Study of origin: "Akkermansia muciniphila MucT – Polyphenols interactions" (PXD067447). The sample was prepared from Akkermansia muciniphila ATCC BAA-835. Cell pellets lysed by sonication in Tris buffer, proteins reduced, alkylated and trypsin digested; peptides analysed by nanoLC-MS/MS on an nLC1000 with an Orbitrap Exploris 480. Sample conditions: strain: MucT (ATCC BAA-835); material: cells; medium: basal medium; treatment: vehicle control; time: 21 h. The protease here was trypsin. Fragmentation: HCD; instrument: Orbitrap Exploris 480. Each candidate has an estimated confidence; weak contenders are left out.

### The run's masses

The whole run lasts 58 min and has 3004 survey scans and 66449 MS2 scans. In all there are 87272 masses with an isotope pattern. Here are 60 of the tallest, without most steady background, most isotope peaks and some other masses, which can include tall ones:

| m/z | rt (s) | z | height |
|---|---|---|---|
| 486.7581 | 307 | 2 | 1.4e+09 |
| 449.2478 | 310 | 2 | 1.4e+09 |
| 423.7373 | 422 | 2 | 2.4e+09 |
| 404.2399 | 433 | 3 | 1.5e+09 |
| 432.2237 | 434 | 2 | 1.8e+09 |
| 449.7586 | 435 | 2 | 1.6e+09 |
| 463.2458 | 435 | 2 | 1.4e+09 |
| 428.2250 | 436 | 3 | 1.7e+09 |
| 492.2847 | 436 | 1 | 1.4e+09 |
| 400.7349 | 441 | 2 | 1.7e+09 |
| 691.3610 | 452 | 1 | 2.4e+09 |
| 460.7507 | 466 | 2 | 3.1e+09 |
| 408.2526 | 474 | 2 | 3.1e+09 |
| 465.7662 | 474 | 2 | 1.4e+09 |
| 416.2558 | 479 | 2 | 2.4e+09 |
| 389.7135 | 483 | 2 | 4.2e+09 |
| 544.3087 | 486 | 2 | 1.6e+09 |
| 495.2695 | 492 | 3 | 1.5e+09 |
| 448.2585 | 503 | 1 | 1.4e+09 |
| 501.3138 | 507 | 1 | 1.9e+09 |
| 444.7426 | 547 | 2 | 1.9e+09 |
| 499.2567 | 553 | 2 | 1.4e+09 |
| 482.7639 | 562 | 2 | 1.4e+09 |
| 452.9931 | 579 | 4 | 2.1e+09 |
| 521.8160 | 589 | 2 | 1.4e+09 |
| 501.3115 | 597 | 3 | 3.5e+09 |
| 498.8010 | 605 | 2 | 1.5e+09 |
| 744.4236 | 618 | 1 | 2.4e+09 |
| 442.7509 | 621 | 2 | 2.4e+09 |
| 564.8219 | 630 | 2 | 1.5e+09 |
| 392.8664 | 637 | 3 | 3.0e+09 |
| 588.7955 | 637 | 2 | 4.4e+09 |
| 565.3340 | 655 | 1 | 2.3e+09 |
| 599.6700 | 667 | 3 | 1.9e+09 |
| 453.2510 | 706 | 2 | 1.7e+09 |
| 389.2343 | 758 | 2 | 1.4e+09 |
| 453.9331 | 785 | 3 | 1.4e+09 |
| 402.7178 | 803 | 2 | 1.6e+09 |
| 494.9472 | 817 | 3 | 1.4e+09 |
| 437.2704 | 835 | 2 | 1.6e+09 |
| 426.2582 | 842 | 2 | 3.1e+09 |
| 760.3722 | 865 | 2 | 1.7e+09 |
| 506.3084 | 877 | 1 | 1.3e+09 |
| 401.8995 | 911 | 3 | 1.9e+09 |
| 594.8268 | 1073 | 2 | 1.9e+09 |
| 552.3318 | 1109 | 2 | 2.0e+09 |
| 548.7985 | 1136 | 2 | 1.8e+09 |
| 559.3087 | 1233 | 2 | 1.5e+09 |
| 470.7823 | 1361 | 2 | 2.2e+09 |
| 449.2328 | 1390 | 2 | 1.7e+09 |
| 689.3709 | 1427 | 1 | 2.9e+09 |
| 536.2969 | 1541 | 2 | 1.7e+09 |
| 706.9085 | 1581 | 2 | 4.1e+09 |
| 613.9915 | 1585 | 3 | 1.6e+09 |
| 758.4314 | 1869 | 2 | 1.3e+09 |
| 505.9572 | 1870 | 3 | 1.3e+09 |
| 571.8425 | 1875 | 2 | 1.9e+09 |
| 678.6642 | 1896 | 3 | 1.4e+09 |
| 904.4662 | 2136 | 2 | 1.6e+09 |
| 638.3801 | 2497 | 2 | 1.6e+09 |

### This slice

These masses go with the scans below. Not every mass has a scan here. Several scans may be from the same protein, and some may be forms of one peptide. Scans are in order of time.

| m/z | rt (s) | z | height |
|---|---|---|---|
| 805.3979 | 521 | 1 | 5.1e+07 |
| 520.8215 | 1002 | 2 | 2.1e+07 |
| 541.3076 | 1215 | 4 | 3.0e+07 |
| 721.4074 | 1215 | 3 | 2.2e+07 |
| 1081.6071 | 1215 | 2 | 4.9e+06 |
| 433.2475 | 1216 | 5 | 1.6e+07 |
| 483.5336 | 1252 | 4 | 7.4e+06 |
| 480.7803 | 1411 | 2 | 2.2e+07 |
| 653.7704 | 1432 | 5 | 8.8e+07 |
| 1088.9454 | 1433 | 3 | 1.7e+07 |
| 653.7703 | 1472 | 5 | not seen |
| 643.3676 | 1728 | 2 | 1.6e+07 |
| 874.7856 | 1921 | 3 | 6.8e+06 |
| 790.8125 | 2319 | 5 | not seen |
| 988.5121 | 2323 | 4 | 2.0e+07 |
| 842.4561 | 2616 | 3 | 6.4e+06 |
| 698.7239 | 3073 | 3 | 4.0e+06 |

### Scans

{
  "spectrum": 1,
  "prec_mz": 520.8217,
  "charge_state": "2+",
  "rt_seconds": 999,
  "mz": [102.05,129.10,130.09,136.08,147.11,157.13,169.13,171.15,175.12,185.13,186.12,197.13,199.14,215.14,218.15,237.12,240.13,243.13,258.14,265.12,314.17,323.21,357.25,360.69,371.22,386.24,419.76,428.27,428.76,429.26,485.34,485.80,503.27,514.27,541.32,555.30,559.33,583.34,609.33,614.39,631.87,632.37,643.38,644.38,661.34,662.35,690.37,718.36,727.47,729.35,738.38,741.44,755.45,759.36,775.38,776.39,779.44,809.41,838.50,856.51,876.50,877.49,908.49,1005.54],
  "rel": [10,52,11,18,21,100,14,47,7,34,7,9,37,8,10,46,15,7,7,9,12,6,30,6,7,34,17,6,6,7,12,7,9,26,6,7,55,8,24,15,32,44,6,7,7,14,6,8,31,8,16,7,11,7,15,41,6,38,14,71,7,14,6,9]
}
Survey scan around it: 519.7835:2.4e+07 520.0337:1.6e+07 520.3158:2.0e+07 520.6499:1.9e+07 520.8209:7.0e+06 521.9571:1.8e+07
Call: AIELEKPIK (confidence 99%)
Protein: Large ribosomal subunit protein bL9 (rplI, B2URE5)
Annotated peaks:
y1 147.11
y3 357.25
y5 614.39
y6 727.47
y7 856.51
y7^2 428.76
b2 185.13
b3 314.17
y1-H2O 129.10
y1-NH3 130.09
y7-H2O 838.50
y7-H2O^2 419.76
b8-NH3 877.49
a2 157.13
immonium E 102.05
y7^2 M+1 429.26

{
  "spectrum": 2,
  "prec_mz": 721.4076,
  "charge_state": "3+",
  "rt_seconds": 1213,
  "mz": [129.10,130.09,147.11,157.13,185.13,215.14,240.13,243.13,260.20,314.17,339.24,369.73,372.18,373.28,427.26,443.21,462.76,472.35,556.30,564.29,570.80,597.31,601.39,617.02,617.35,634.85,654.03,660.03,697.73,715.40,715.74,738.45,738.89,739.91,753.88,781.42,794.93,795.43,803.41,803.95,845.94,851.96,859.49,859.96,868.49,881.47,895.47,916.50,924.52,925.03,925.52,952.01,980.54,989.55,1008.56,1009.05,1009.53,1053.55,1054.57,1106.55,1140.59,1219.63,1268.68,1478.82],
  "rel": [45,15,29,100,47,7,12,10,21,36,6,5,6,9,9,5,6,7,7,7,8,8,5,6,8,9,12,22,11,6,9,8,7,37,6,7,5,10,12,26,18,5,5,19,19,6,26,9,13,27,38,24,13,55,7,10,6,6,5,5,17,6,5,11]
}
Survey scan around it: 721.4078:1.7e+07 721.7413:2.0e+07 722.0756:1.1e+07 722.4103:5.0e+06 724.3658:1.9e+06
Against scan 1, the neutral mass is about 1121.57 Da heavier. The peaks in common include scan 1's b2, b3 and y1. Moved by the same mass, divided by the ion's charge: that scan's y3 to 1478.82 (y13 here), y7^2 to 989.55 (y17^2 here).
Call: AIELEKPIKSEGEHEVIIK (confidence 99%)
Protein: Large ribosomal subunit protein bL9 (rplI, B2URE5)
Annotated peaks:
y1 147.11
y2 260.20
y3 373.28
y4 472.35
y5 601.39
y6 738.45
y6^2 369.73
y8 924.52
y8^2 462.76
y9 1053.55
y10 1140.59
y10^2 570.80
y11 1268.68
y11^2 634.85
y13 1478.82
y13^2 739.91
y14^2 803.95
y15^2 868.49
y16^2 925.03
y16^3 617.02
y17^2 989.55
y17^3 660.03
y18^3 697.73
b2 185.13
b3 314.17
b4 427.26
b5 556.30
b15^2 845.94
b16^2 895.47
b17^2 952.01
b18^2 1008.56
y1-H2O 129.10
y1-NH3 130.09
y15-H2O^2 859.49
y15-NH3^2 859.96
y17-H2O^2 980.54
a2 157.13
prec-H2O^3 715.40
prec-NH3^3 715.74
internal IE-CO 215.14
internal IE 243.13
internal KPI 339.24
internal ELE 372.18
y16^3 M+1 617.35
y16^2 M+1 925.52

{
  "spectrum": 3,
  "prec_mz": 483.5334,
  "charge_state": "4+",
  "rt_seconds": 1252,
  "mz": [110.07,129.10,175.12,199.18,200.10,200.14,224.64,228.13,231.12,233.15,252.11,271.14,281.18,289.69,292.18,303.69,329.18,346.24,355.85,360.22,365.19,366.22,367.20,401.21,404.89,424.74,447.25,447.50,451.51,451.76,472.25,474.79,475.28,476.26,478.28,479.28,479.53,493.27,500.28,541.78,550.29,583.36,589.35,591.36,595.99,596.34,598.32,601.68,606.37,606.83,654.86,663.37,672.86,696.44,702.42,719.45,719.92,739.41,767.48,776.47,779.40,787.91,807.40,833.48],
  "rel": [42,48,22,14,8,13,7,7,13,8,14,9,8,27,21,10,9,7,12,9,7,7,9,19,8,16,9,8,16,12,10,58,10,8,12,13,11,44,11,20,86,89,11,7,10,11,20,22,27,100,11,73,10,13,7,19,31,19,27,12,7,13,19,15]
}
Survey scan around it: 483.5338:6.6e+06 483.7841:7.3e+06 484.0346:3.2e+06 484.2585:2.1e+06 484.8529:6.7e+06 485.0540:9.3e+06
Call: KHNLLILNHEQFLRR (confidence 99%)
Protein: Xylose isomerase domain protein TIM barrel (Amuc_0254, B2UME8)
Annotated peaks:
y1 175.12
y5^2 360.22
y6^2 424.74
y7^2 493.27
y7^3 329.18
y8^2 550.29
y8^3 367.20
y9^2 606.83
y10^2 663.37
y11^2 719.92
y12^2 776.47
y13^2 833.48
y14^3 601.68
y14^4 451.51
b5 606.37
b5^2 303.69
b6 719.45
y8-NH3^2 541.78
y9-NH3^2 598.32
y10-NH3^2 654.86
b4-H2O 475.28
b4-NH3 476.26
b5-NH3 589.35
prec-NH3^4 479.28
internal NL-CO 200.14
internal NL 228.13
internal HN 252.11
internal HNL 365.19
internal HNLL 478.28
immonium H 110.07
y14^4 M+1 451.76
prec-NH3^4 M+1 479.53
Likely also present: QAALPPLTR, 2+, precursor 483.79. Ions: b2 200.10, b3 271.14, y5 583.36, y6 696.44, y7 767.48

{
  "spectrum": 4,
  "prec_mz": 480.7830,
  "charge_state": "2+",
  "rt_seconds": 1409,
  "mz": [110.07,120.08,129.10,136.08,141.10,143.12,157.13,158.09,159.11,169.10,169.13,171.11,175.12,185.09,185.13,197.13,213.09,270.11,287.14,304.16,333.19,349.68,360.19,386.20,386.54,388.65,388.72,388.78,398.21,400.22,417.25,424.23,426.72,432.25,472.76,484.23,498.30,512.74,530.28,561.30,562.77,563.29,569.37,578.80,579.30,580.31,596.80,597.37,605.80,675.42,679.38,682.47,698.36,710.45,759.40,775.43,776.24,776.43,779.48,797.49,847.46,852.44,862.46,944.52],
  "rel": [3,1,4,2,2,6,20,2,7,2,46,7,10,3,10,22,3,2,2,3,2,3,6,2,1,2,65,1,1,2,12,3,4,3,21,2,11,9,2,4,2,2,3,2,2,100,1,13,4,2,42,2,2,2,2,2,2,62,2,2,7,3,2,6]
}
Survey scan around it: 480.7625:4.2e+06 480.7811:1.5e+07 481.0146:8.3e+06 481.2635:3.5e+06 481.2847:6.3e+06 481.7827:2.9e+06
Call: LAPVYLER (confidence 90%)
Protein: Xylose isomerase domain protein TIM barrel (Amuc_0254, B2UME8)
Annotated peaks:
y1 175.12
y2 304.16
y3 417.25
y4 580.31
y5 679.38
y6 776.43
y6^2 388.72
y7 847.46
y7^2 424.23
b2 185.13
y1-NH3 158.09
y2-NH3 287.14
y3-NH3 400.22
y4-NH3 563.29
y6-NH3 759.40
a2 157.13
internal AP-CO 141.10
internal AP 169.10
internal PV-CO 169.13
internal PV 197.13
internal PVY 360.19
immonium Y 136.08
Likely also present: VRLEVISVGDGPHEVSAR, 4+, precursor 480.76. Ions: y3 333.19, y4 432.25, b4 498.30, b5 597.37, y6 698.36, b6 710.45, b7 797.49, y8 852.44

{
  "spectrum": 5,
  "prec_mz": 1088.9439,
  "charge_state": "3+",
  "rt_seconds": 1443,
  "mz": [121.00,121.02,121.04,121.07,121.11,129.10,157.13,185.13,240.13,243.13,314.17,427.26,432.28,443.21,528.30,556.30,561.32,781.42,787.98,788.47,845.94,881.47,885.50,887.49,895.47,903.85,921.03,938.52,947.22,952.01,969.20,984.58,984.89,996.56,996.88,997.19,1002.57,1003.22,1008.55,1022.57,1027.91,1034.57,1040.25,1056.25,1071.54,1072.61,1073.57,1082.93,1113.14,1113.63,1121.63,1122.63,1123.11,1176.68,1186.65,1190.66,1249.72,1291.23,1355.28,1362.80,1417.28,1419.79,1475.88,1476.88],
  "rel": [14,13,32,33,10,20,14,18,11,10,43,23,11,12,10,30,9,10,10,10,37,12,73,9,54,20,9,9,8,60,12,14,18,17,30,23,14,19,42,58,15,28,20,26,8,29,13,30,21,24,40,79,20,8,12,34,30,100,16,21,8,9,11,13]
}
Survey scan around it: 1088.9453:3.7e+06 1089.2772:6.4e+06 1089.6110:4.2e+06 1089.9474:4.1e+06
Against scan 2, the neutral mass is about 1102.61 Da heavier. Shared peaks include that scan's b2, b3, b4, b5, b15^2, b16^2, b17^2 and b18^2. Shifted by that mass, divided by the ion's charge: scan 2's y1 to 1249.72 (y11 here), y2 to 1362.80 (y12 here), y3 to 1475.88 (y13 here), y6^2 to 921.03 (y16^2 here), y13^2 to 1291.23 (y23^2 here).
Call: AIELEKPIKSEGEHEVIIKVHPQVEATLK (confidence 99%)
Protein: Large ribosomal subunit protein bL9 (rplI, B2URE5)
Annotated peaks:
y4 432.28
y5 561.32
y8 885.50
y9 1022.57
y10 1121.63
y11 1249.72
y12 1362.80
y13 1475.88
y14^2 787.98
y16^2 921.03
y23^2 1291.23
y24^2 1355.28
y25^2 1419.79
b2 185.13
b3 314.17
b4 427.26
b5 556.30
b14^2 781.42
b15^2 845.94
b16^2 895.47
b17^2 952.01
b18^2 1008.55
b19^2 1072.61
b21^2 1190.66
b25^2 1417.28
y1-H2O 129.10
b20-H2O^2 1113.14
b20-NH3^2 1113.63
a2 157.13
a5 528.30
prec-H2O^3 1082.93
internal IE 243.13
y14^2 M+1 788.47
y13 M+1 1476.88

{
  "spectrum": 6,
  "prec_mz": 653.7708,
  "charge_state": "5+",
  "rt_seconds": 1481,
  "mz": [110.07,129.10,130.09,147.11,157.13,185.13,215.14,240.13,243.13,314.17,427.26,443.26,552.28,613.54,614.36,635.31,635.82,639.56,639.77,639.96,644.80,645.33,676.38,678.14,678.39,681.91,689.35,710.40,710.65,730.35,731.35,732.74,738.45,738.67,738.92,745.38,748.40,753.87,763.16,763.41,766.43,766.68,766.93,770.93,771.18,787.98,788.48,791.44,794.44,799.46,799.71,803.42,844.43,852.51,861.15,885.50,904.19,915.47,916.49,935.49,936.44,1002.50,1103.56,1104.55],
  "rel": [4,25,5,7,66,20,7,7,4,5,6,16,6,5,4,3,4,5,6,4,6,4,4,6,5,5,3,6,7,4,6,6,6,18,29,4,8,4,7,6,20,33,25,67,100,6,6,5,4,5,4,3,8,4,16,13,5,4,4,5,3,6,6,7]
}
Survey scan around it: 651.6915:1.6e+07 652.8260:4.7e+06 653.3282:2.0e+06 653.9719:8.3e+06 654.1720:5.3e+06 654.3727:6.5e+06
Same neutral mass as scan 5, in a different charge state. The peaks in common include that scan's b2, b3, b4, y8 and y14^2.
Call: AIELEKPIKSEGEHEVIIKVHPQVEATLK (confidence 90%)
Protein: Large ribosomal subunit protein bL9 (rplI, B2URE5)
Annotated peaks:
y1 147.11
y8 885.50
y8^2 443.26
y12^2 681.91
y13^2 738.45
y14^2 787.98
y15^2 852.51
y16^3 614.36
y18^3 676.38
y20^3 748.40
y23^3 861.15
y28^5 639.56
b2 185.13
b3 314.17
b4 427.26
y1-H2O 129.10
y1-NH3 130.09
a2 157.13
immonium H 110.07
y28^5 M+1 639.77
y28^5 M+2 639.96
y14^2 M+1 788.48

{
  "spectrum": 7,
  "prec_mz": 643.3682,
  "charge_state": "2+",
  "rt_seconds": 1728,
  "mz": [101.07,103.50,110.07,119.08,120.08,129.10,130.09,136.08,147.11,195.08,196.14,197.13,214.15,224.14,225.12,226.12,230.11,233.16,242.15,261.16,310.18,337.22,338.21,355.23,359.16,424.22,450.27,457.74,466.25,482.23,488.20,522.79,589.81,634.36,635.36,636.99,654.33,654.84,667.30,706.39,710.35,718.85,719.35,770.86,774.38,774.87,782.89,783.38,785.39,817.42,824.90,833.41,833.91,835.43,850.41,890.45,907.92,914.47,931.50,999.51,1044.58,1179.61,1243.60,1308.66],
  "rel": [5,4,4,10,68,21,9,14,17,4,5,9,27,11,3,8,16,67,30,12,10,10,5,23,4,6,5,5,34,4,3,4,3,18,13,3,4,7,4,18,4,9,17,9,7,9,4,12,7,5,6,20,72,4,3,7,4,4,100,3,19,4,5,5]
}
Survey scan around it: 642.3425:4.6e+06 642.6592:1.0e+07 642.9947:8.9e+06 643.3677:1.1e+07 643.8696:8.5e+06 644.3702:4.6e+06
Call: QLLPQAGQFGVK (confidence 99%)
Protein: Xylose isomerase domain protein TIM barrel (Amuc_0254, B2UME8)
Annotated peaks:
y1 147.11
y4 450.27
y6 635.36
y7 706.39
y9 931.50
y9^2 466.25
y10 1044.58
y10^2 522.79
b2 242.15
b3 355.23
y1-H2O 129.10
y1-NH3 130.09
y8-NH3 817.42
y9-NH3 914.47
y9-NH3^2 457.74
b2-H2O 224.14
b2-NH3 225.12
b3-H2O 337.22
b3-NH3 338.21
a1 101.07
a2 214.15
prec-H2O^2 634.36
internal PQ 226.12
internal PQAGQ 482.23
immonium F 120.08

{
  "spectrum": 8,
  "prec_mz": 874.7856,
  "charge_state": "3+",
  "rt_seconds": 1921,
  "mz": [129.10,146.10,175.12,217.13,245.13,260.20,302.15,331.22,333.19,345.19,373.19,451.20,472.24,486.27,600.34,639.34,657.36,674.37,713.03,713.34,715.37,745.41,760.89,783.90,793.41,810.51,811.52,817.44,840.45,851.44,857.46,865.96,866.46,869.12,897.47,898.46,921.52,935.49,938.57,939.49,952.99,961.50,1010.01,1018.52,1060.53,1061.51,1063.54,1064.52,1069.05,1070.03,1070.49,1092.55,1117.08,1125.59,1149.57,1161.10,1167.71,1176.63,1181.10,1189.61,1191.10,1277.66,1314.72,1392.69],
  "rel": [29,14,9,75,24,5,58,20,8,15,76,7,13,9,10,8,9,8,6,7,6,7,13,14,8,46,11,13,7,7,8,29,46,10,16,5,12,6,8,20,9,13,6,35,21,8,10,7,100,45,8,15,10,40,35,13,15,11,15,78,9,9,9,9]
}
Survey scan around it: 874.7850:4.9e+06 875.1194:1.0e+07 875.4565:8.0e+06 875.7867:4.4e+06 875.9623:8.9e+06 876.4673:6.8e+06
Call: [Delta:H(2)C(2)]-AFGAITNQNIHDALTAQGVEVDRR (confidence 85%)
Protein: Large ribosomal subunit protein bL9 (rplI, B2URE5)
Annotated peaks:
y1 175.12
y2 331.22
y12 1314.72
y13^2 715.37
y14^2 783.90
y15^2 840.45
y16^2 897.47
y17^2 961.50
y18^2 1018.52
y19^2 1069.05
y20^2 1125.59
y21^2 1161.10
y22^2 1189.61
y22^3 793.41
b2 245.13
b3 302.15
b4 373.19
b5 486.27
y17-NH3^2 952.99
y18-NH3^2 1010.01
y19-NH3^2 1060.53
y20-NH3^2 1117.08
y22-NH3^2 1181.10
a2 217.13
a4 345.19
prec-NH3^3 869.12

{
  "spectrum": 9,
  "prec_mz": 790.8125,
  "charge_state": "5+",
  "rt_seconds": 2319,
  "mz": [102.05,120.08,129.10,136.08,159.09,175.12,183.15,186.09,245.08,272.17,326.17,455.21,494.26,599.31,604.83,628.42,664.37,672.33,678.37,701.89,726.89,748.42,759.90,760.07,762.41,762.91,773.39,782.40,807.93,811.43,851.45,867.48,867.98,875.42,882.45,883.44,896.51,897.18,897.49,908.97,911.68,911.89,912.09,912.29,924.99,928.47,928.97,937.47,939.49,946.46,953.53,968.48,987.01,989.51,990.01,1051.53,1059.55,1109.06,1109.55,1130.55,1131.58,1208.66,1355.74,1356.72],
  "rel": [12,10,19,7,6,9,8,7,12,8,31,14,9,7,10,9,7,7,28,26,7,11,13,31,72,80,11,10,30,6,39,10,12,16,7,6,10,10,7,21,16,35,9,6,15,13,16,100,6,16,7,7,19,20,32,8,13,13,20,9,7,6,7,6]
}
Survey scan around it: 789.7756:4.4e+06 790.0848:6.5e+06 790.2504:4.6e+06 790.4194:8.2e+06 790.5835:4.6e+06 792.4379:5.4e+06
Call: AGKVQVAGVHNFFPAPIDEVGDSPDSRPFTADLLQVR (confidence 90%)
Protein: Xylose isomerase domain protein TIM barrel (Amuc_0254, B2UME8)
Annotated peaks:
y1 175.12
y5 628.42
y12^2 701.89
y14^2 807.93
y15^2 851.45
y16^2 908.97
y17^2 937.47
y18^2 987.01
y19^2 1051.53
b12 1208.66
b12^2 604.83
b13^2 678.37
b14^2 726.89
b15^2 762.41
b17^2 867.48
b18^2 924.99
b19^2 989.51
y17-H2O^2 928.47
b3-H2O^2 120.08
internal DE 245.08
internal PID 326.17
internal PIDE 455.21
internal PAPID 494.26
immonium E 102.05
b15^2 M+1 762.91
b17^2 M+1 867.98
y17-H2O^2 M+1 928.97
b19^2 M+1 990.01

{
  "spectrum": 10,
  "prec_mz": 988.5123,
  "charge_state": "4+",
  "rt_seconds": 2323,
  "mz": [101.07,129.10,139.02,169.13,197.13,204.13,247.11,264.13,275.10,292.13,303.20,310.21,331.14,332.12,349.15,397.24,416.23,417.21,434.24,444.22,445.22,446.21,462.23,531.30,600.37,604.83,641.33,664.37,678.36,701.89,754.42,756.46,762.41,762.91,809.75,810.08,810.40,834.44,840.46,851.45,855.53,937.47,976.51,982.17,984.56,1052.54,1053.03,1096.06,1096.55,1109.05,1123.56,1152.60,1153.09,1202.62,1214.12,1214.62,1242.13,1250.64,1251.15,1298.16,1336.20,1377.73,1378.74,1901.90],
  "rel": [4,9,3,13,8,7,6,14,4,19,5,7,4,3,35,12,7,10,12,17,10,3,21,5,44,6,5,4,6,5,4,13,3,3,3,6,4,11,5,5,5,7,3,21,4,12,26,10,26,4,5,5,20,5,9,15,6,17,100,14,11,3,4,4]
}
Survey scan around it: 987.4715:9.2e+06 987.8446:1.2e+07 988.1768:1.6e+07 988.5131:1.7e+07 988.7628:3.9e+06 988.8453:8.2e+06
Call: AGKVQVAGVHNFFPAPIDEVGDSPDSRPFTADLLQVR via the M+1 peak (confidence 60%)
Protein: Xylose isomerase domain protein TIM barrel (Amuc_0254, B2UME8), if the peptide is right
Annotated peaks:
y12^2 701.89
y15^2 851.45
y17^2 937.47
y20^2 1109.05
y22^2 1214.12
y22^3 809.75
y24^2 1298.16
b11^2 531.30
b12^2 604.83
b13^2 678.36
b15^2 762.41
a2 101.07
b15^2 M+1 762.91
y22^3 M+1 810.08
y22^2 M+1 1214.62

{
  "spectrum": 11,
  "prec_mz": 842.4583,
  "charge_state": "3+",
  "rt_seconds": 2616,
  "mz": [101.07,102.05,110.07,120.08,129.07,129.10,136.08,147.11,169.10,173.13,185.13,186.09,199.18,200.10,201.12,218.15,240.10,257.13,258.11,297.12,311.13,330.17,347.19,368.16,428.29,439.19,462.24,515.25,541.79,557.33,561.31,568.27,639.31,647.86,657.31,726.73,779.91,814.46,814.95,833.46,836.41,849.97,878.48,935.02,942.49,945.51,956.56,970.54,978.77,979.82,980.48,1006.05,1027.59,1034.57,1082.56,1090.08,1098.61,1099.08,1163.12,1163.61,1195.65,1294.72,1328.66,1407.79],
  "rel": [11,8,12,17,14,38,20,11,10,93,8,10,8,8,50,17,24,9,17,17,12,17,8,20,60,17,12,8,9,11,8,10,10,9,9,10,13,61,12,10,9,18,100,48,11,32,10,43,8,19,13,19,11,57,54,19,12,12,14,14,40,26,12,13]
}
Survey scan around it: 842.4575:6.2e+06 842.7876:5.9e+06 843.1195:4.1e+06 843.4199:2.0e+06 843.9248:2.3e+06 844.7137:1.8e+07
Call: SIEQGAALGAGYIVLHMGTVEPLAK (confidence 90%)
Protein: Xylose isomerase domain protein TIM barrel (Amuc_0254, B2UME8)
Annotated peaks:
y1 147.11
y2 218.15
y4 428.29
y5 557.33
y9 945.51
y10 1082.56
y10^2 541.79
y11 1195.65
y12 1294.72
y12^2 647.86
y13 1407.79
y16^2 849.97
y17^2 878.48
y18^2 935.02
y19^2 970.54
y20^2 1006.05
y21^2 1034.57
y22^2 1098.61
y23^2 1163.12
b2 201.12
b3 330.17
b5 515.25
b7 657.31
y1-H2O 129.10
y22-NH3^2 1090.08
b6-H2O 568.27
b7-H2O 639.31
a2 173.13
internal GA 129.07
internal AL 185.13
internal QG 186.09
internal GAA 200.10
internal EQ-H2O 240.10
internal QGA 257.13
internal EQ 258.11
immonium Q 101.07
immonium E 102.05
immonium H 110.07
immonium Y 136.08

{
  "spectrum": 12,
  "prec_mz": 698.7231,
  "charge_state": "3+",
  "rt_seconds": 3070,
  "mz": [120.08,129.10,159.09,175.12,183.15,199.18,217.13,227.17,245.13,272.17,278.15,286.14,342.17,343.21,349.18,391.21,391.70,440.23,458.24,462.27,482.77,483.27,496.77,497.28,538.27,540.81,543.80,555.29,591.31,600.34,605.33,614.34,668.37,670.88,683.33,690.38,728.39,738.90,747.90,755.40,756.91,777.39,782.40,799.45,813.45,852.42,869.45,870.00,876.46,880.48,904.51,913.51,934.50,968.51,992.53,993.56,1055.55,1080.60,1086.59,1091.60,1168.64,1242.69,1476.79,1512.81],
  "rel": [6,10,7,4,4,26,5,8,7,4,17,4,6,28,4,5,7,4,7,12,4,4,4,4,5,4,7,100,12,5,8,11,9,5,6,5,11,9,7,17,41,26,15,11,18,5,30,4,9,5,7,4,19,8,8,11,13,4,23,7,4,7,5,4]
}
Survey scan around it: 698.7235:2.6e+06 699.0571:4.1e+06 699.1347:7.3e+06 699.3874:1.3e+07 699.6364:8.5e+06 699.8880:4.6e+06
Call: LLPFFPHGVPLVWELSSR (confidence 99%)
Protein: Xylose isomerase domain protein TIM barrel (Amuc_0254, B2UME8)
Annotated peaks:
y1 175.12
y3 349.18
y4 462.27
y5 591.31
y6 777.39
y7 876.46
y9 1086.59
y9^2 543.80
y11 1242.69
y12^2 690.38
y13 1476.79
y13^2 738.90
y16^2 934.50
b2 227.17
y2-NH3 245.13
y10-NH3 1168.64
a2 199.18
internal PHGV 391.21
internal PFFPHG 683.33
immonium F 120.08
immonium W 159.09
Likely also present: SKIELHTAISFLDGILSVNSIPDAPR, 4+, precursor 699.14. Ions: y2 272.17, y3 343.21, y4 458.24, y5 555.29, y6 668.37, y7 755.40, y8 869.45, y9 968.51, y10 1055.55, b10 1080.60, b14 1512.81

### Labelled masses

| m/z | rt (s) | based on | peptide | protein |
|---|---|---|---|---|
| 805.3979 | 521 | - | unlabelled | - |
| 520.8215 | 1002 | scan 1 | AIELEKPIK | rplI |
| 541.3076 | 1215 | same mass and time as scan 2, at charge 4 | AIELEKPIKSEGEHEVIIK | rplI |
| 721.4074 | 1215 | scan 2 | AIELEKPIKSEGEHEVIIK | rplI |
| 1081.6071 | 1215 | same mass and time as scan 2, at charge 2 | AIELEKPIKSEGEHEVIIK | rplI |
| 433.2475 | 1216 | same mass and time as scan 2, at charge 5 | AIELEKPIKSEGEHEVIIK | rplI |
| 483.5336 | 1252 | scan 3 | KHNLLILNHEQFLRR | Xylose isomerase domain protein TIM barrel (B2UME8) |
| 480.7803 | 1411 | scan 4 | LAPVYLER | Xylose isomerase domain protein TIM barrel (B2UME8) |
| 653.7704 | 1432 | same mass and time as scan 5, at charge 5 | AIELEKPIKSEGEHEVIIKVHPQVEATLK | rplI |
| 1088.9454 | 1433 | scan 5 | AIELEKPIKSEGEHEVIIKVHPQVEATLK | rplI |
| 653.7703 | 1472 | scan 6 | AIELEKPIKSEGEHEVIIKVHPQVEATLK | rplI |
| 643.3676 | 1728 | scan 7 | QLLPQAGQFGVK | Xylose isomerase domain protein TIM barrel (B2UME8) |
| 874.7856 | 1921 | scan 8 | [Delta:H(2)C(2)]-AFGAITNQNIHDALTAQGVEVDRR | rplI |
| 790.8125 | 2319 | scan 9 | AGKVQVAGVHNFFPAPIDEVGDSPDSRPFTADLLQVR | Xylose isomerase domain protein TIM barrel (B2UME8) |
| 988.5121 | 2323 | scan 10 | AGKVQVAGVHNFFPAPIDEVGDSPDSRPFTADLLQVR via the M+1 peak (uncertain) | Xylose isomerase domain protein TIM barrel (B2UME8), if the peptide is right |
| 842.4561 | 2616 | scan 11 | SIEQGAALGAGYIVLHMGTVEPLAK | Xylose isomerase domain protein TIM barrel (B2UME8) |
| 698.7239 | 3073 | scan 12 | LLPFFPHGVPLVWELSSR | Xylose isomerase domain protein TIM barrel (B2UME8) |

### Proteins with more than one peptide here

- Scans 1, 2, 5, 6 and 8: 4 peptides of Large ribosomal subunit protein bL9 (rplI, B2URE5). These scans cover residues 92-144 of its 151 residues.
- Scans 3, 4, 7, 9, 11 and 12: 6 peptides of Xylose isomerase domain protein TIM barrel (Amuc_0254, B2UME8). These scans cover residues 51-87, 97-121, 156-163, 170-181, 224-238 and 272-289 of its 311 residues. Scan 10 may belong here too.